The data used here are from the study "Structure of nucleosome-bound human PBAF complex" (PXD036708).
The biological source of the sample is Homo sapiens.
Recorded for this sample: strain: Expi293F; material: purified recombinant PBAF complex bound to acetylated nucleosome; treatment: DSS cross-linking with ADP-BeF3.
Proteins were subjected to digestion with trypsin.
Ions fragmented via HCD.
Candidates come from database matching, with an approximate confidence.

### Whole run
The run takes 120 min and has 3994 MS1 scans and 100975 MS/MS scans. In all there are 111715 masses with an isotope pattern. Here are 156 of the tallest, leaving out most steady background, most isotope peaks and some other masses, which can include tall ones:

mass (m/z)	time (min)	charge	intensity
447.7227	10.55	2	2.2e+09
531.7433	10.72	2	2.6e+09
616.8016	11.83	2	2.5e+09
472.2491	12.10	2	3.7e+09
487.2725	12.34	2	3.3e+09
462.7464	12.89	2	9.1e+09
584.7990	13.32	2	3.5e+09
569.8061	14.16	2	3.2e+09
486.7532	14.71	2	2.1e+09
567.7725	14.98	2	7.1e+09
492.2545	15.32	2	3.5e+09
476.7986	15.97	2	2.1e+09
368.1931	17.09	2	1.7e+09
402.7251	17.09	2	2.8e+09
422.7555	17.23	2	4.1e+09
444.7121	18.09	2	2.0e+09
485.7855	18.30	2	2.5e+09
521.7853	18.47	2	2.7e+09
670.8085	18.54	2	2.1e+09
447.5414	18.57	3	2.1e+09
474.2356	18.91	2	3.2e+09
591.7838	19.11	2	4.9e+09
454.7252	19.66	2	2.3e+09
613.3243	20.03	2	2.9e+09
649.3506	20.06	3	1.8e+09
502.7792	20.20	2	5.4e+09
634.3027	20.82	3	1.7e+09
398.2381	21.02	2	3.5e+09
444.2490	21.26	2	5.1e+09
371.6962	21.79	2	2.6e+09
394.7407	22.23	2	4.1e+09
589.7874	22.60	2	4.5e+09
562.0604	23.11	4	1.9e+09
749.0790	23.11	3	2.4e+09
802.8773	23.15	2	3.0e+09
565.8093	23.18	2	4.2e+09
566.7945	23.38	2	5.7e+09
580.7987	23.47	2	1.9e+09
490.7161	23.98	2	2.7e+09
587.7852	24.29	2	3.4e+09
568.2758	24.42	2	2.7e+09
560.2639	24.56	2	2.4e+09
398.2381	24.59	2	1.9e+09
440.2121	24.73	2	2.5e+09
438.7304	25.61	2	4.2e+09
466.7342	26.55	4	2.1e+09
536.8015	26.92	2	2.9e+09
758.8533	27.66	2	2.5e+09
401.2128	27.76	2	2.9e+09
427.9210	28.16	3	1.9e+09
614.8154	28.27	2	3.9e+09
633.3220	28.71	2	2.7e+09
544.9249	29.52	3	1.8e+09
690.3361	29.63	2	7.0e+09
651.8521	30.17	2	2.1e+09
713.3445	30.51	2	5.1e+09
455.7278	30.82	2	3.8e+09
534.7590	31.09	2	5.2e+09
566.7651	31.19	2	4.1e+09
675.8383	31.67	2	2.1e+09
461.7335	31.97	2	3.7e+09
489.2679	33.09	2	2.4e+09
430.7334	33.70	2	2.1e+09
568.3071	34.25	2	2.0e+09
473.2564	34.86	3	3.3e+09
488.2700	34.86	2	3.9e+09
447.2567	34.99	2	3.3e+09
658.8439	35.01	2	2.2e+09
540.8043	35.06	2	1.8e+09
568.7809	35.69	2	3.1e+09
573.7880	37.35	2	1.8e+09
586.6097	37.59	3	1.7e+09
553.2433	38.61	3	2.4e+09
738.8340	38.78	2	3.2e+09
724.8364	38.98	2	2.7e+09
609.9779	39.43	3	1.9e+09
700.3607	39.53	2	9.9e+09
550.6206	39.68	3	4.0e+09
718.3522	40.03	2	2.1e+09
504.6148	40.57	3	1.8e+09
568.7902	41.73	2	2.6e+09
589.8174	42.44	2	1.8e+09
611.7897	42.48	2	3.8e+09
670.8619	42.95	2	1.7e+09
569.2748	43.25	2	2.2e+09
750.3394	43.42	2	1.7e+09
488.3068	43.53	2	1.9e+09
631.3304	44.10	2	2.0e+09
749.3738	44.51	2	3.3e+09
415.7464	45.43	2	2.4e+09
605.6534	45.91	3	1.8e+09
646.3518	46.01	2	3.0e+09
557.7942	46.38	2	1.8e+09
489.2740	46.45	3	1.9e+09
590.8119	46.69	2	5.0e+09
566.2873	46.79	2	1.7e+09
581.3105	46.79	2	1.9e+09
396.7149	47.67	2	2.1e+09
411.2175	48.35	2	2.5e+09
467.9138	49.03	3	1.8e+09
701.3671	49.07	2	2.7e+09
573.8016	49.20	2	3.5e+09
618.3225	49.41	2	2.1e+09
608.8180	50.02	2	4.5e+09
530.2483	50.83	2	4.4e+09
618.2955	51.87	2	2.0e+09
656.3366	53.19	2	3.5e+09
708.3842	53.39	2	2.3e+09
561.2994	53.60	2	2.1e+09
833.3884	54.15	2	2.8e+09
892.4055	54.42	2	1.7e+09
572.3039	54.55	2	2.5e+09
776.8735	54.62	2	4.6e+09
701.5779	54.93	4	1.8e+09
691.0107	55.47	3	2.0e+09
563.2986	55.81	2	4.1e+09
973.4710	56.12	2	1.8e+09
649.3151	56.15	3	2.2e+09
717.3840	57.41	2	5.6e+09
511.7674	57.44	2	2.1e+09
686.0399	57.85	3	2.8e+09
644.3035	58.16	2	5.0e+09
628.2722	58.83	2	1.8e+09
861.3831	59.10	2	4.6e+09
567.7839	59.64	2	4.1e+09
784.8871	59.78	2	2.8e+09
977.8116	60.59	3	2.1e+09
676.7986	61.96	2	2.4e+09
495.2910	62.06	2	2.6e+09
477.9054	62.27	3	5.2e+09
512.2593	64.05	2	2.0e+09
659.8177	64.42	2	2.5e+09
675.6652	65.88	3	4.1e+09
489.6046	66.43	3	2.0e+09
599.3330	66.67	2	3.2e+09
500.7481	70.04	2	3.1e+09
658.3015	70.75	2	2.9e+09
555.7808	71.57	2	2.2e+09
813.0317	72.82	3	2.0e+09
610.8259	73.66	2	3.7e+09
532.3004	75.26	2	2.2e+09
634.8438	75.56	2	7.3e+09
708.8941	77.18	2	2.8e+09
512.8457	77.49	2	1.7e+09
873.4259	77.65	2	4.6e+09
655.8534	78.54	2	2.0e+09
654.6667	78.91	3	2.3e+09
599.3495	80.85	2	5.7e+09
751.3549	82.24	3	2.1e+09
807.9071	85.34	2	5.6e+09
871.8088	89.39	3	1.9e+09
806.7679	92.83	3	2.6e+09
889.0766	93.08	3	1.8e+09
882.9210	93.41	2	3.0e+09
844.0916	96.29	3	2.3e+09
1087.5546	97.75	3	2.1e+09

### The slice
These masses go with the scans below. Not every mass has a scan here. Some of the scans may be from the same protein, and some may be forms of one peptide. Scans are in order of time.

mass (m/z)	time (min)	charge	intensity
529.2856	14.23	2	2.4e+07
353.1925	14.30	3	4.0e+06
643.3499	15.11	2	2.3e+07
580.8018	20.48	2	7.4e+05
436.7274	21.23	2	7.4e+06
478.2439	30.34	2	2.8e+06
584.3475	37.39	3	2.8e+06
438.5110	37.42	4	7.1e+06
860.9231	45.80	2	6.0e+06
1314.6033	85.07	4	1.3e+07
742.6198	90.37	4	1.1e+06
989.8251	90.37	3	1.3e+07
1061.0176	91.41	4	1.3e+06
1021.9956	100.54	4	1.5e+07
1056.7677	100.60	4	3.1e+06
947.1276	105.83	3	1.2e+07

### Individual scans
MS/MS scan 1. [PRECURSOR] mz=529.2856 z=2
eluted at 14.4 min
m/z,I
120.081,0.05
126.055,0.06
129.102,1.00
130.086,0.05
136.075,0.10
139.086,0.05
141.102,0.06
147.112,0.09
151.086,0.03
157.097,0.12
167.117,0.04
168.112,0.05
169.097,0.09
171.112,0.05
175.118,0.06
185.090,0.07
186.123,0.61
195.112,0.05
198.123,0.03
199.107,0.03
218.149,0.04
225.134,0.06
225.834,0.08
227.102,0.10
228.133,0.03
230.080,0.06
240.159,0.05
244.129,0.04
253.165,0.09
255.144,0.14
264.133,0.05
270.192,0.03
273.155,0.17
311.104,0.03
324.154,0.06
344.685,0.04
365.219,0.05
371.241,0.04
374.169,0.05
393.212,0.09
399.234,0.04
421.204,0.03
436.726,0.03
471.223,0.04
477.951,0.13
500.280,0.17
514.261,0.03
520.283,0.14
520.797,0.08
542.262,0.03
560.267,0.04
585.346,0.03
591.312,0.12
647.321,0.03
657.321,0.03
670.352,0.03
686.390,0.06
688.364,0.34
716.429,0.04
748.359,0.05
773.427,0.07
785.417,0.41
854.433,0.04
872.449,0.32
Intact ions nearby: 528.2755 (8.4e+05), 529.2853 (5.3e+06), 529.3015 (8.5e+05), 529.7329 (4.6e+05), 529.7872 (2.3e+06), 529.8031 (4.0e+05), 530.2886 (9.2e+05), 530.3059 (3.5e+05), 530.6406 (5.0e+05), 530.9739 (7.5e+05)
Top hit: GKSPPPEFAK [0.99]
Source protein: Importin subunit alpha-5 (KPNA1, P52294)
Identified fragments: y1-H2O at 129.102; b2 at 186.123; y7 at 785.417; y6 at 688.364; y8 at 872.449; b3 at 273.155; precursor-H2O²⁺ at 520.283; b3-H2O at 255.144; y5 at 591.312; internal SP-CO at 157.097; internal PE at 227.102; y1 at 147.112; b2-NH3 at 169.097; y7²⁺ at 393.212; internal SP at 185.090; internal PPE at 324.154; immonium F at 120.081; y1-NH3 at 130.086; y3 at 365.219; internal PP at 195.112; internal PEF at 374.169; b2-H2O at 168.112; internal PPEF at 471.223; y2 at 218.149; y8-H2O at 854.433; y6²⁺ at 344.685; internal PP-CO at 167.117; internal PPEFA at 542.262; y6-H2O at 670.352; internal PE-CO at 199.107; internal PPPE at 421.204; y8²⁺ at 436.726

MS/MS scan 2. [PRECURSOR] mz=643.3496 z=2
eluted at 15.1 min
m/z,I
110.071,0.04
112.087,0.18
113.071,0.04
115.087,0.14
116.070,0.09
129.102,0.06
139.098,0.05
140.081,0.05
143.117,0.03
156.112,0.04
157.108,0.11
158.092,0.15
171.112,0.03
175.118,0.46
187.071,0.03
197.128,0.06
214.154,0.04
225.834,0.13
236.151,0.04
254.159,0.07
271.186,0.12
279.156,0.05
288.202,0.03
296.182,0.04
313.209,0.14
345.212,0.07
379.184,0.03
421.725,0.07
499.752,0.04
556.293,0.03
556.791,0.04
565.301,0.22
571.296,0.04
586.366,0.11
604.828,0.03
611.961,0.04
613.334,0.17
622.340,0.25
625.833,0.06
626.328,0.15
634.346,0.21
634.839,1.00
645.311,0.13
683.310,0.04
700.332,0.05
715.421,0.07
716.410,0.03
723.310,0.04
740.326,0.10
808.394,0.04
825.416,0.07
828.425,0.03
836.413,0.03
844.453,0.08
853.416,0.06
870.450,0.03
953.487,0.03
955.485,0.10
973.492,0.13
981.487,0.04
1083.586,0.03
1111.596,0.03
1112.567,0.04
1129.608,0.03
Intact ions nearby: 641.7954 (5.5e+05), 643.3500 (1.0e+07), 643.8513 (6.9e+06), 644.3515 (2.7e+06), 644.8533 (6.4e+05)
Top hit: RREEEGLQLR [0.50] / RREEEGIQLR [0.50]
I/L variants: identical fragment masses.
Source protein: Importin subunit alpha-5 (KPNA1, P52294) (or a close relative)
Identified fragments for the first candidate: precursor-NH3²⁺ at 634.839; y1 at 175.118; y9²⁺ at 565.301; precursor-H2O²⁺ at 634.346; immonium R-NH3 at 112.087; y1-NH3 at 158.092; b2 at 313.209; y8 at 973.492; y1-H2O at 157.108; y5 at 586.366; b6-NH3 at 740.326; y8-H2O at 955.485; y7 at 844.453; y6 at 715.421; b7-NH3 at 853.416; b5 at 700.332; y9-NH3²⁺ at 556.791; b4 at 571.296; y9-NH3 at 1112.567; b8-NH3 at 981.487; b8²⁺ at 499.752; b5-NH3 at 683.310; b2-NH3 at 296.182; y9 at 1129.608; y2 at 288.202; internal GL at 171.112; b9 at 1111.596; b7 at 870.450; b6²⁺ at 379.184; internal EG at 187.071; b9²⁺ at 556.293; a9 at 1083.586; internal GL-CO at 143.117

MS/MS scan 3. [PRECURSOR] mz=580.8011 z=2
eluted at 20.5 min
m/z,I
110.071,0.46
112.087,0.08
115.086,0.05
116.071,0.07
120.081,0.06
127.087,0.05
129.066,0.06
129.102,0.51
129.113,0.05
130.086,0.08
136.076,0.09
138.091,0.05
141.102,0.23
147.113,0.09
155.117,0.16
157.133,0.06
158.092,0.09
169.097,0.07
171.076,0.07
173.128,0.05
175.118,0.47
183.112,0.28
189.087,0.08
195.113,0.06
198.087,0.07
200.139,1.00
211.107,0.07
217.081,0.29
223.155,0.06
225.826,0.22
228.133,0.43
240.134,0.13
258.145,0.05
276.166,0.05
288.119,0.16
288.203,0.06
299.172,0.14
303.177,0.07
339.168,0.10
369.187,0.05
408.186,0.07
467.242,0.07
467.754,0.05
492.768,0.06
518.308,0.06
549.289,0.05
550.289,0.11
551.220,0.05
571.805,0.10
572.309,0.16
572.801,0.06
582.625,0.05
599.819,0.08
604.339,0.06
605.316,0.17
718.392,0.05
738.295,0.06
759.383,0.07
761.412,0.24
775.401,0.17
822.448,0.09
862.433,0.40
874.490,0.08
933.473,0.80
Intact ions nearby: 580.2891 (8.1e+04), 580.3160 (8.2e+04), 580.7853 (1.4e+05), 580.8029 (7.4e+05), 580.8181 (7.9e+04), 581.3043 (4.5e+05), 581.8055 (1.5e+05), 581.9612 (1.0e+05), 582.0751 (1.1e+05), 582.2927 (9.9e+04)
Top hit: NIASGNSLQTR [0.99]
Source protein: Importin subunit alpha-5 (KPNA1, P52294)
Identified fragments: a2 at 200.139; y9 at 933.473; y1 at 175.118; b2 at 228.133; y8 at 862.433; y7 at 775.401; b3 at 299.172; precursor-H2O²⁺ at 571.805; y1-NH3 at 158.092; immonium R-NH3 at 112.087; b2-NH3 at 211.107; y9²⁺ at 467.242; y5 at 604.339; y2 at 276.166; immonium R at 129.113

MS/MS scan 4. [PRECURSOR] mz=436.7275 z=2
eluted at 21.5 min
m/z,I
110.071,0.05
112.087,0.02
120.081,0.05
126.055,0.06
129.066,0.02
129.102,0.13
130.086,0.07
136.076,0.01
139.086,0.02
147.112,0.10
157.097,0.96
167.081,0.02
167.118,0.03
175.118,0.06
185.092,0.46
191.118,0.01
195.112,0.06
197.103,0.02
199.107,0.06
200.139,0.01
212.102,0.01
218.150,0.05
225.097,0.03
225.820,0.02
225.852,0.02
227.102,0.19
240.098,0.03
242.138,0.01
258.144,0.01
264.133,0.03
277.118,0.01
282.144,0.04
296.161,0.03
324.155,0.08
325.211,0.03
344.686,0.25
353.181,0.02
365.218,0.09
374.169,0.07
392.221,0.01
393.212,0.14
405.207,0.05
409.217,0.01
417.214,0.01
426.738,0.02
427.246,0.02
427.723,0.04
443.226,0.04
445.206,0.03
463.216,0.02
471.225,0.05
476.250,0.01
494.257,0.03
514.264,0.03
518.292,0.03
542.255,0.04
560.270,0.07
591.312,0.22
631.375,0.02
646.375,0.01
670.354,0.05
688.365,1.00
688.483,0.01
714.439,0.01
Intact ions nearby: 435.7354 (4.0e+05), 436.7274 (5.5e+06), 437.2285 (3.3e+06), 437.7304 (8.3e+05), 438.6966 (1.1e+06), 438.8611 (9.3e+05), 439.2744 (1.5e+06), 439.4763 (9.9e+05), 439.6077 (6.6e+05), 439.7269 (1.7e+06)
Relative to scan 1, this peptide measures about 185.12 Da lighter. The peaks in common include scan 1's y1, y2, y3, y5, y6, y6²⁺ and y7²⁺.
Top hit: SPPPEFAK [0.99]
Source protein: Importin subunit alpha-5 (KPNA1, P52294)
Identified fragments: y6 at 688.365; a2 at 157.097; b2 at 185.092; y6²⁺ at 344.686; y5 at 591.312; internal PE at 227.102; y7²⁺ at 393.212; y1-H2O at 129.102; y1 at 147.112; y3 at 365.218; internal PPE at 324.155; internal PEF at 374.169; y1-NH3 at 130.086; internal PE-CO at 199.107; internal PP at 195.112; y2 at 218.150; internal PPEF at 471.225; immonium F at 120.081; y6-H2O at 670.354; b3 at 282.144; precursor-H2O²⁺ at 427.723; internal PEFA at 445.206; y5²⁺ at 296.161; b3-H2O at 264.133; internal PP-CO at 167.118; y4 at 494.257; b2-H2O at 167.081; internal EF at 277.118; y4-H2O at 476.250; y2-H2O at 200.139

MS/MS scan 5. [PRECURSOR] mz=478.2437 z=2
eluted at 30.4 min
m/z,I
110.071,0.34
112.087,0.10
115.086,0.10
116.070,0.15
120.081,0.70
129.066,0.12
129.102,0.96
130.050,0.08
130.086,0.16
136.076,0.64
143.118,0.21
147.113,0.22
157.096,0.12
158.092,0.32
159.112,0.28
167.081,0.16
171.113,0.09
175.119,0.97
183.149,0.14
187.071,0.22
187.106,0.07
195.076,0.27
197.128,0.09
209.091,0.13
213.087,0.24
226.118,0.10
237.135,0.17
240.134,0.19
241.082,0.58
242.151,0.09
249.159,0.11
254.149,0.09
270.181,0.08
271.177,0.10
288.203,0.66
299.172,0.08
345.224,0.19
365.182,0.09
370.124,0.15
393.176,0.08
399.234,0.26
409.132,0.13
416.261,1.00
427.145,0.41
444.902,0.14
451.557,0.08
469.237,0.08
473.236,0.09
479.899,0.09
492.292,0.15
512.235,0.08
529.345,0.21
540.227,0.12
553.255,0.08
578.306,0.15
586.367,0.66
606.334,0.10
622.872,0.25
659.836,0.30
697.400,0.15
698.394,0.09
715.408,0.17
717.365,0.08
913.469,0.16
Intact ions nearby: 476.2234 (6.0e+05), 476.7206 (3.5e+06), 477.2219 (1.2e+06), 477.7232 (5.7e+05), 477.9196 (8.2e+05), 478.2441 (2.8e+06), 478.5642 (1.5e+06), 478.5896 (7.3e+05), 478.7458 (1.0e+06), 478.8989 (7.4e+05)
Top hit: [Glu->pyro-Glu]-EEEGLQLR [0.70]
Source protein: Importin subunit alpha-5 (KPNA1, P52294) (or a close relative), if the peptide is right
Identified fragments: y3 at 416.261; y1 at 175.119; y5 at 586.367; y2 at 288.203; b2 at 241.082; b4 at 427.145; y1-NH3 at 158.092; y3-NH3 at 399.234; a2 at 213.087; internal EG at 187.071; internal GL-CO at 143.118; y4 at 529.345; y6 at 715.408; y6-H2O at 697.400; b3 at 370.124; b4-H2O at 409.132; b5 at 540.227; y2-NH3 at 271.177; immonium R-NH3 at 112.087; internal GL at 171.113; internal LQ at 242.151; a5 at 512.235; precursor-H2O²⁺ at 469.237; internal GLQ at 299.172

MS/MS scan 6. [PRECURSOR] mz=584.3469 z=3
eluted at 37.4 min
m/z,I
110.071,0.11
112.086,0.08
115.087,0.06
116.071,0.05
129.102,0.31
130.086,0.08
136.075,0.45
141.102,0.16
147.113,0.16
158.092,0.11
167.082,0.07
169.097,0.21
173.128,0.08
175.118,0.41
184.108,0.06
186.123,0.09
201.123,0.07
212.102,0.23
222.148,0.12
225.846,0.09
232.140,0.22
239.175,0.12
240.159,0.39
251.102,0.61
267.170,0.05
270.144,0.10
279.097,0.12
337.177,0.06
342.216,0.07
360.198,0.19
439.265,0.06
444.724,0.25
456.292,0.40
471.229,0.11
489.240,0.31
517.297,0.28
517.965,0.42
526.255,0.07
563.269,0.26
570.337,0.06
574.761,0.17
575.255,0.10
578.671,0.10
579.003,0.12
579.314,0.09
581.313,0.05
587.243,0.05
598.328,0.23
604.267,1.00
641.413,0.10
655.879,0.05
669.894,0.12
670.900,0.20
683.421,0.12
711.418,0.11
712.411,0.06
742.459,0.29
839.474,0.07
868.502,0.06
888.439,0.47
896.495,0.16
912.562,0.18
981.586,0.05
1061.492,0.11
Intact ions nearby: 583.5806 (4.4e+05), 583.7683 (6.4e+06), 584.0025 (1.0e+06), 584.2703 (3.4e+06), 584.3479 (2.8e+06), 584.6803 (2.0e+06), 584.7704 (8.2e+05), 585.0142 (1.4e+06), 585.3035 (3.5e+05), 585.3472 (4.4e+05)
Top hit: VLRDNIQGITK[Carbamidomethyl]PAIR [0.90]
Source protein: Histone H4 (H4C1, P62805)
Identified fragments: y1 at 175.118; y4 at 456.292; y6 at 742.459; b5 at 598.328; y8 at 912.562; b8 at 896.495; a6 at 683.421; precursor-NH3³⁺ M+1 at 579.003; b6 at 711.418; y1-NH3 at 158.092; y5 at 641.413; precursor-NH3³⁺ at 578.671; immonium R-NH3 at 112.086; y3-NH3 at 342.216; b7 at 839.474; a5 at 570.337; y4-NH3 at 439.265; a8 at 868.502; b5-NH3 at 581.313

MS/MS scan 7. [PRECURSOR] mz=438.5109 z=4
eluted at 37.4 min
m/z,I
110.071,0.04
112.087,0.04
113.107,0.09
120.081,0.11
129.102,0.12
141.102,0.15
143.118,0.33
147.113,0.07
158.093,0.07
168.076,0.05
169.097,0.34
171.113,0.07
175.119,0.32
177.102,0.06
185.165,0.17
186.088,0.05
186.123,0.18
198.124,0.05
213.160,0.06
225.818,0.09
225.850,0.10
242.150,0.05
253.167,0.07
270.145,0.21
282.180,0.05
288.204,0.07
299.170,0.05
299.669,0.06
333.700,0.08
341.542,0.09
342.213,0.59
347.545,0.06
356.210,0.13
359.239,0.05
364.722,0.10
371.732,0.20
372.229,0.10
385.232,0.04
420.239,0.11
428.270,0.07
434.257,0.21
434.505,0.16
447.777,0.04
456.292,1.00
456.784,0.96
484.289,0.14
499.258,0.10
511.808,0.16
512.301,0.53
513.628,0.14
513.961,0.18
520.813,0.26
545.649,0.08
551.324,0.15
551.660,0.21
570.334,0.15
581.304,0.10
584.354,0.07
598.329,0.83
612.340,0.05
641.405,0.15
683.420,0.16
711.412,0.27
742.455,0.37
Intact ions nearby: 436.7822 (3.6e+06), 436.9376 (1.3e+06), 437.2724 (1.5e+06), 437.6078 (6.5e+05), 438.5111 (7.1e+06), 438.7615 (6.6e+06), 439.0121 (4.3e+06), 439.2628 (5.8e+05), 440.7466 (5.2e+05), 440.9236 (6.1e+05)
The same neutral mass as scan 6, in a different charge state and at about the same time. Shared peaks include scan 6's b5, b6, y1, y4, y5 and y6.
Top hit: VLRDNIQGITK[Carbamidomethyl]PAIR [0.90]
Source protein: Histone H4 (H4C1, P62805)
Identified fragments: y4 at 456.292; y8²⁺ at 456.784; b5 at 598.329; y3-NH3 at 342.213; y9-NH3²⁺ at 512.301; y6 at 742.455; internal PA at 169.097; internal GI-CO at 143.118; y1 at 175.119; b6 at 711.412; y9²⁺ at 520.813; precursor-NH3⁴⁺ at 434.257; y14³⁺ M+1 at 551.660; y6²⁺ at 371.732; y13³⁺ M+1 at 513.961; a2 at 185.165; y9-H2O²⁺ at 511.808; a6 at 683.420; precursor-NH3⁴⁺ M+1 at 434.505; internal PA-CO at 141.102; y5 at 641.405; y14³⁺ at 551.324; a5 at 570.334; y13³⁺ at 513.628; b4 at 484.289; b6²⁺ at 356.210; b7²⁺ at 420.239; internal LRDN at 499.258; b5-NH3 at 581.304; internal GI at 171.113; y7²⁺ at 428.270; y1-NH3 at 158.093; y2 at 288.204; y9³⁺ at 347.545; b5²⁺ at 299.669; b2 at 213.160; y3 at 359.239; internal QG at 186.088; internal IQ at 242.150; internal IQG at 299.170; internal PAI at 282.180; immonium R-NH3 at 112.087; y8-H2O²⁺ at 447.777

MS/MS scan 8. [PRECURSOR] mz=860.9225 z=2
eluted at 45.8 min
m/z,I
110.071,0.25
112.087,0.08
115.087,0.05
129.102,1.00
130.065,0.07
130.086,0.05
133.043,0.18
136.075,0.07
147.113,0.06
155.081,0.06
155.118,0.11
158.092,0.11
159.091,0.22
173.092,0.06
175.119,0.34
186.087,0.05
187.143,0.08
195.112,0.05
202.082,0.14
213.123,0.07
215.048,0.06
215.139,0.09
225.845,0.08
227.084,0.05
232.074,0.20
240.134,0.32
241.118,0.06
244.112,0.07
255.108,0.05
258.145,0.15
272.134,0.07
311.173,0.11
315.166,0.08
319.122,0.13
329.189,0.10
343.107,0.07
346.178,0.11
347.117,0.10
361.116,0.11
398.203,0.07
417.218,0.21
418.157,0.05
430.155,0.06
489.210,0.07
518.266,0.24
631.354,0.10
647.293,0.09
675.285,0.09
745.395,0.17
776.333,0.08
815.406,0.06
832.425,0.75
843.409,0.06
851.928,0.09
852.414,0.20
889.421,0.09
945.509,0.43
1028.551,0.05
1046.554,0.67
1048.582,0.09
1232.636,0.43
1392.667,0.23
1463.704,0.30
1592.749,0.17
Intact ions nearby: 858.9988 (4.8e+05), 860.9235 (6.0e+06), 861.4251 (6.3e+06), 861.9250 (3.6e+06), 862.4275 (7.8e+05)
Top hit: KEAC[Carbamidomethyl]WTISNITAGNR [0.99]
Source protein: Importin subunit alpha-5 (KPNA1, P52294) (or a close relative)
Identified fragments: y8 at 832.425; y10 at 1046.554; y9 at 945.509; y11 at 1232.636; y1 at 175.119; b2-H2O at 240.134; y13 at 1463.704; y5 at 518.266; y12 at 1392.667; immonium W at 159.091; y4 at 417.218; precursor-NH3²⁺ at 852.414; internal AC[Carbamidomethyl] at 232.074; immonium C(cam) at 133.043; y14 at 1592.749; y7 at 745.395; b2 at 258.145; internal SN at 202.082; internal C[Carbamidomethyl]W-CO at 319.122; y1-NH3 at 158.092; y3 at 346.178; b3-H2O at 311.173; internal EAC[Carbamidomethyl] at 361.116; internal C[Carbamidomethyl]W at 347.117; y6 at 631.354; b7 at 889.421; precursor-H2O²⁺ at 851.928; a5 at 647.293; b5 at 675.285; internal TI at 215.139; internal ISN at 315.166; immonium R-NH3 at 112.087; internal TI-CO at 187.143; b6 at 776.333; internal EAC[Carbamidomethyl]-H2O at 343.107; y2-NH3 at 272.134; b4 at 489.210; internal TA-H2O at 155.081; y8-NH3 at 815.406; internal TA at 173.092; b2-NH3 at 241.118; internal AC[Carbamidomethyl]W at 418.157; y10-H2O at 1028.551

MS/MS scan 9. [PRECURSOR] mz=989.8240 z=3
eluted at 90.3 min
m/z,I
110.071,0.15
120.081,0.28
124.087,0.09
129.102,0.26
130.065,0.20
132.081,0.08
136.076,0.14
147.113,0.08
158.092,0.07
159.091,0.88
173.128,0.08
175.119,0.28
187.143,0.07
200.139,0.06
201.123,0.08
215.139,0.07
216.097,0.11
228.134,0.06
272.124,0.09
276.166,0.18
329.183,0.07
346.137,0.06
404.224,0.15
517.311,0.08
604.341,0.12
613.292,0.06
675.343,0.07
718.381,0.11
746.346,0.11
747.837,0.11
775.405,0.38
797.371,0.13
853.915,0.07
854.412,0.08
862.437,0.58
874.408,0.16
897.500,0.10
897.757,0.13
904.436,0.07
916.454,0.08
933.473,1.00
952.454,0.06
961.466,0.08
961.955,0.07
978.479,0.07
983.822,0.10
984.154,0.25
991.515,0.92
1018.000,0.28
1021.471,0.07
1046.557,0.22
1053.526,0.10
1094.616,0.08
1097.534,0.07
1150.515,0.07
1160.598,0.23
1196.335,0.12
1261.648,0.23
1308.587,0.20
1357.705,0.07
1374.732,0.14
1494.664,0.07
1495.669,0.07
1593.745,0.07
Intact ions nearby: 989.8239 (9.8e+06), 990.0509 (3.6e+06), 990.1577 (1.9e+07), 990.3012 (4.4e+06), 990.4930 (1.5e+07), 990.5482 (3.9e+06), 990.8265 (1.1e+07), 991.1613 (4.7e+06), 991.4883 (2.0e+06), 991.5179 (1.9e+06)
Relative to scan 3, the neutral mass is about 1806.86 Da heavier. Recurring here: scan 3's y1, y2, y5, y7, y8 and y9.
Top hit: KENC[Carbamidomethyl]TLQFESAWVLTNIASGNSLQTR [0.99]
Source protein: Importin subunit alpha-5 (KPNA1, P52294)
Identified fragments: y9 at 933.473; immonium W at 159.091; y8 at 862.437; y7 at 775.405; immonium F at 120.081; y1 at 175.119; b17²⁺ at 1018.000; precursor-NH3³⁺ at 984.154; y12 at 1261.648; y11 at 1160.598; y10 at 1046.557; b11 at 1308.587; y2 at 276.166; b7 at 874.408; y3 at 404.224; y13 at 1374.732; b13²⁺ at 797.371; y5 at 604.341; internal TN at 216.097; y6 at 718.381; b12²⁺ at 747.837; b6 at 746.346; precursor-H2O³⁺ at 983.822; b18²⁺ at 1053.526; y9-NH3 at 916.454; b14²⁺ M+1 at 854.412; internal SL at 201.123; y4 at 517.311; b16²⁺ at 961.466; internal SL-CO at 173.128; b13 at 1593.745; y13-NH3 at 1357.705; internal LTN at 329.183; internal TL-CO at 187.143; b15²⁺ at 904.436; internal TL at 215.139; y1-NH3 at 158.092; b14²⁺ at 853.915; b9 at 1150.515; b12 at 1494.664; b12 M+1 at 1495.669; b8 at 1021.471; b16-H2O²⁺ at 952.454; internal NI-CO at 200.139; internal NI at 228.134; internal SGNS at 346.137

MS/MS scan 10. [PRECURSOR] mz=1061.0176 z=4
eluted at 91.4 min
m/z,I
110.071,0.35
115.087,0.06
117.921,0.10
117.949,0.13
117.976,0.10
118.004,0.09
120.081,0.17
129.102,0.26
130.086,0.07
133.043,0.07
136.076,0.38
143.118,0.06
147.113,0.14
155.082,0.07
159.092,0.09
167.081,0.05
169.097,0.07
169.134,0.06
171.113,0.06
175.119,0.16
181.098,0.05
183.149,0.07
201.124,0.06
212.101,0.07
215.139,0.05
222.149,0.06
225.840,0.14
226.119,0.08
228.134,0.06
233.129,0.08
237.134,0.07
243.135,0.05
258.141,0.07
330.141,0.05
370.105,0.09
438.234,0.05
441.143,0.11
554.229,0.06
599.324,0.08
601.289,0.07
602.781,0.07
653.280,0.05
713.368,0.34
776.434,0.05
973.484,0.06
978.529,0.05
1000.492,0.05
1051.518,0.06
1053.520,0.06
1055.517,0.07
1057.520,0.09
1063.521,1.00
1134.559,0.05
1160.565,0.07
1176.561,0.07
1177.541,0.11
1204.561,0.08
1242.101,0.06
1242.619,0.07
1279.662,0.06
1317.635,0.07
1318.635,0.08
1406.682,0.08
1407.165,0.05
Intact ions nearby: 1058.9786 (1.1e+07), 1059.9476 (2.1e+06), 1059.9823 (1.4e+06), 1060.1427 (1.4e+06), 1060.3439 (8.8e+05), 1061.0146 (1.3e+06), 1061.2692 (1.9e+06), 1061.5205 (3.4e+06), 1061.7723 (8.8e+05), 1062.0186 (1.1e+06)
Top hit: RNGTGINPYC[Carbamidomethyl]ALIEEAYGLDKIEFLQSHENQEIYQK [0.60]
Source protein: Importin subunit alpha-5 (KPNA1, P52294), if the peptide is right
Identified fragments: immonium Y at 136.076; immonium H at 110.071; b7 at 713.368; y1-H2O at 129.102; immonium F at 120.081; y1 at 147.113; b11 at 1204.561; b6 at 599.324; b12 M+1 at 1318.635; y2-NH3 at 258.141; y1-NH3 at 130.086; a11 at 1176.561; immonium C(cam) at 133.043; b12 at 1317.635; b11²⁺ at 602.781; b9 at 973.484; y3 at 438.234; internal NGTG at 330.141

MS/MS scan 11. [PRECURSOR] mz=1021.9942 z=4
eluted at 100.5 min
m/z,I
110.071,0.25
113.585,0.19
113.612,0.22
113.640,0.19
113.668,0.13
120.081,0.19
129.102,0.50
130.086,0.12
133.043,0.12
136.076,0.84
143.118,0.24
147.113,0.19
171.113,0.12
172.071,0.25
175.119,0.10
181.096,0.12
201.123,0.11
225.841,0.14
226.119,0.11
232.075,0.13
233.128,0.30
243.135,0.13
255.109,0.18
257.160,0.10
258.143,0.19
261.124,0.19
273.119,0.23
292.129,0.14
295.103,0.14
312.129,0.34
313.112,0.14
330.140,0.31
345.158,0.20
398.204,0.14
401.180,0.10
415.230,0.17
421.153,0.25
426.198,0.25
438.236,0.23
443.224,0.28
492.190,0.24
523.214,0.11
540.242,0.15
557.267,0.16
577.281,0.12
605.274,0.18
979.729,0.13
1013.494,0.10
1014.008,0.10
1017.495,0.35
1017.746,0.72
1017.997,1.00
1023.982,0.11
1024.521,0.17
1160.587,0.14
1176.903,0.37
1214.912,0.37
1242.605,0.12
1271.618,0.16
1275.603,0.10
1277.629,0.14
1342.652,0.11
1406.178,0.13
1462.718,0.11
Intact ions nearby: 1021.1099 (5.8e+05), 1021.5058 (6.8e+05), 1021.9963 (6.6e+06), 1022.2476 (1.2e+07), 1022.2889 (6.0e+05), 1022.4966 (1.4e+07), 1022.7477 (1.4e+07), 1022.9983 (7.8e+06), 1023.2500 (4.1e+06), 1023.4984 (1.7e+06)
Top hit: NGTGINPYC[Carbamidomethyl]ALIEEAYGLDKIEFLQSHENQEIYQK [0.90]
Source protein: Importin subunit alpha-5 (KPNA1, P52294)
Identified fragments: precursor-NH3⁴⁺ M+1 at 1017.997; immonium Y at 136.076; precursor-NH3⁴⁺ at 1017.746; y1-H2O at 129.102; y30³⁺ at 1214.912; y29³⁺ at 1176.903; precursor-H2O⁴⁺ at 1017.495; b4-H2O at 312.129; b4 at 330.140; internal PY-CO at 233.128; b5 at 443.224; internal PYC[Carbamidomethyl] at 421.153; b2 at 172.071; b5-NH3 at 426.198; immonium H at 110.071; internal GI-CO at 143.118; internal PYC[Carbamidomethyl]A at 492.190; y3 at 438.236; b3 at 273.119; internal C[Carbamidomethyl]AL at 345.158; y2-NH3 at 258.143; y1 at 147.113; immonium F at 120.081; internal PY at 261.124; internal PYC[Carbamidomethyl]AL at 605.274; b3-H2O at 255.109; a5 at 415.230; b6 at 557.267; y32³⁺ at 1271.618; b6-NH3 at 540.242; b4-NH3 at 313.112; internal YQ at 292.129; internal C[Carbamidomethyl]A at 232.075; internal IE at 243.135; y23²⁺ at 1406.178; y1-NH3 at 130.086; immonium C(cam) at 133.043; internal GI at 171.113; y24²⁺ at 1462.718; y10 at 1275.603; y2-H2O at 257.160

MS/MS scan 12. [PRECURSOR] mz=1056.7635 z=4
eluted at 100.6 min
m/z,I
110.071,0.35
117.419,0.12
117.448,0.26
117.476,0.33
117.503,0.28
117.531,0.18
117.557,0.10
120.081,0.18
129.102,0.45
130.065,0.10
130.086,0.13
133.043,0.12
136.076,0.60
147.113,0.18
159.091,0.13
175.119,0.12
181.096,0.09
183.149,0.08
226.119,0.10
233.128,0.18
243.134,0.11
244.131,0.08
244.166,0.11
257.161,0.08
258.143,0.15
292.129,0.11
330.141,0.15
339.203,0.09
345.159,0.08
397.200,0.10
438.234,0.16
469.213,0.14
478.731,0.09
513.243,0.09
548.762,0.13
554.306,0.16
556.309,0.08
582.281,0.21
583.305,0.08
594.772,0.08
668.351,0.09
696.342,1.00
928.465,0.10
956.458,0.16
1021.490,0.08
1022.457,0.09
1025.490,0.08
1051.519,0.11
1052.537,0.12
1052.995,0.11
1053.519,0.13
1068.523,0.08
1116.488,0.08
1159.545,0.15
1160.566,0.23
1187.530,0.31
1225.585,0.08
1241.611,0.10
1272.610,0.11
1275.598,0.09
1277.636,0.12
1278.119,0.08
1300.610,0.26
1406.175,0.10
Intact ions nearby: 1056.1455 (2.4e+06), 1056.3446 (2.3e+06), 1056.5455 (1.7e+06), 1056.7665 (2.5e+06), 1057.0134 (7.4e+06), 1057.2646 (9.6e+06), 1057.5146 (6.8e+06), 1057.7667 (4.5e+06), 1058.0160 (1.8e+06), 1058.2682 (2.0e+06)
Top hit: RN[Ammonia-loss]GTGINPYC[Carbamidomethyl]ALIEEAYGLDKIEFLQSHENQEIYQK [0.30]
Source protein: Importin subunit alpha-5 (KPNA1, P52294), if the peptide is right
Identified fragments: b7 at 696.342; immonium Y at 136.076; y1-H2O at 129.102; immonium H at 110.071; b11 at 1187.530; b12 at 1300.610; y1 at 147.113; immonium F at 120.081; y3 at 438.234; b9 at 956.458; y2-NH3 at 258.143; b5 at 469.213; y1-NH3 at 130.086; immonium C(cam) at 133.043; internal YQ at 292.129; b23-NH3²⁺ at 1272.610; internal IE at 243.134; b8²⁺ at 397.200; y23²⁺ at 1406.175; y20²⁺ at 1241.611; a9 at 928.465; b9²⁺ at 478.731; a7 at 668.351; y10 at 1275.598; internal DK at 244.131; b10 at 1116.488; y2-H2O at 257.161; internal C[Carbamidomethyl]AL at 345.159

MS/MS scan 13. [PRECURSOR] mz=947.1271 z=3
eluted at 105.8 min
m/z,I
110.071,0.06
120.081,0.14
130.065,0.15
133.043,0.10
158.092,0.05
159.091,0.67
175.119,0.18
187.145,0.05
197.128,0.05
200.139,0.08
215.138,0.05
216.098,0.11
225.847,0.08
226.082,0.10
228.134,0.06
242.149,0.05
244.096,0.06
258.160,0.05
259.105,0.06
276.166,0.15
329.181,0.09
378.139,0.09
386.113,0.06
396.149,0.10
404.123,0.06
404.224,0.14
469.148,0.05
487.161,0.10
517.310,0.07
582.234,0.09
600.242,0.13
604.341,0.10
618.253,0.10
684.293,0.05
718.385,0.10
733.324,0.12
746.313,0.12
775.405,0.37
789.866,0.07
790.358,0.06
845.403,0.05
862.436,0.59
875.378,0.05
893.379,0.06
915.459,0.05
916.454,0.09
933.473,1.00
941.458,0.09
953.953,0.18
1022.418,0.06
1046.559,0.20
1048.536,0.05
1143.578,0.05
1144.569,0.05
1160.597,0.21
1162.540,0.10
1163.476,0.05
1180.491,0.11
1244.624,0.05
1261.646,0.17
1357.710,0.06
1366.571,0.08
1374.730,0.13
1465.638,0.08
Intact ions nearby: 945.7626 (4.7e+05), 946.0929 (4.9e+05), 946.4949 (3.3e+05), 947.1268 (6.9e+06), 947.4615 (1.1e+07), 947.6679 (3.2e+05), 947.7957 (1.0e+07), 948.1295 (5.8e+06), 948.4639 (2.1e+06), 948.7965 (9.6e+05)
Compared with scan 9, this peptide measures about 128.09 Da lighter. Shared peaks include that scan's y6, y7, y8, y9, y10, y11, y12 and y13. Shifted by that mass: that scan's b6 to 618.253 (b5 here), b7 to 746.313 (b6 here), b8 to 893.379 (b7 here), b9 to 1022.418 (b8 here), b11 to 1180.491 (b10 here).
Top hit: ENC[Carbamidomethyl]TLQFESAWVLTNIASGNSLQTR [0.99]
Source protein: Importin subunit alpha-5 (KPNA1, P52294)
Identified fragments: y9 at 933.473; immonium W at 159.091; y8 at 862.436; y7 at 775.405; y11 at 1160.597; y10 at 1046.559; y1 at 175.119; y12 at 1261.646; y2 at 276.166; immonium F at 120.081; y3 at 404.224; b5-H2O at 600.242; y13 at 1374.730; b6 at 746.313; a2 at 216.098; b10 at 1180.491; b5 at 618.253; y6 at 718.385; b2-H2O at 226.082; immonium C(cam) at 133.043; y5 at 604.341; b4-H2O at 487.161; internal LTN at 329.181; precursor-NH3³⁺ at 941.458; y9-NH3 at 916.454; b12 at 1465.638; b11 at 1366.571; internal NI-CO at 200.139; y4 at 517.310; b7 at 893.379; y13-NH3 at 1357.710; internal NI at 228.134; internal SGN at 259.105; b8 at 1022.418; b3-H2O at 386.113; b3 at 404.123; y12-NH3 at 1244.624; b7-H2O at 875.378; b10-NH3 at 1163.476; y1-NH3 at 158.092; internal TL at 215.138; y9-H2O at 915.459; internal TL-CO at 187.145; internal TL-H2O at 197.128; y8-NH3 at 845.403; y11-NH3 at 1143.578; internal LQ at 242.149

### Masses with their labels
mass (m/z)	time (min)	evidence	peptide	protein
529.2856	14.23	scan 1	GKSPPPEFAK	KPNA1
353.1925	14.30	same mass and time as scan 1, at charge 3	GKSPPPEFAK	KPNA1
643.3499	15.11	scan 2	RREEEGLQLR (I or L uncertain)	KPNA1 (or a close relative)
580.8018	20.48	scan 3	NIASGNSLQTR	KPNA1
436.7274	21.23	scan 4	SPPPEFAK	KPNA1
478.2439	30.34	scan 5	[Glu->pyro-Glu]-EEEGLQLR (uncertain)	KPNA1 (or a close relative), if the peptide is right
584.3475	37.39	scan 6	VLRDNIQGITK[Carbamidomethyl]PAIR	H4C1
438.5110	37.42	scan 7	VLRDNIQGITK[Carbamidomethyl]PAIR	H4C1
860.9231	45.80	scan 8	KEAC[Carbamidomethyl]WTISNITAGNR	KPNA1 (or a close relative)
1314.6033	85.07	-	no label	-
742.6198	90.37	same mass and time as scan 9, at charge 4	KENC[Carbamidomethyl]TLQFESAWVLTNIASGNSLQTR	KPNA1
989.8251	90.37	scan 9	KENC[Carbamidomethyl]TLQFESAWVLTNIASGNSLQTR	KPNA1
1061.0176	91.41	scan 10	RNGTGINPYC[Carbamidomethyl]ALIEEAYGLDKIEFLQSHENQEIYQK (uncertain)	KPNA1, if the peptide is right
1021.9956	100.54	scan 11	NGTGINPYC[Carbamidomethyl]ALIEEAYGLDKIEFLQSHENQEIYQK	KPNA1
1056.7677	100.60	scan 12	RN[Ammonia-loss]GTGINPYC[Carbamidomethyl]ALIEEAYGLDKIEFLQSHENQEIYQK (only a guess)	KPNA1, if the peptide is right
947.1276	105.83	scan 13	ENC[Carbamidomethyl]TLQFESAWVLTNIASGNSLQTR	KPNA1

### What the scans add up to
- Scans 1, 2, 3, 4, 8, 9, 11 and 13: 8 peptides of Importin subunit alpha-5 (KPNA1, P52294). These scans cover residues 27-36, 138-163, 242-251, 356-370 and 461-495 of its 538 residues. 2 of the peptides could also come from a close relative. Scans 5, 10 and 12 may belong here too.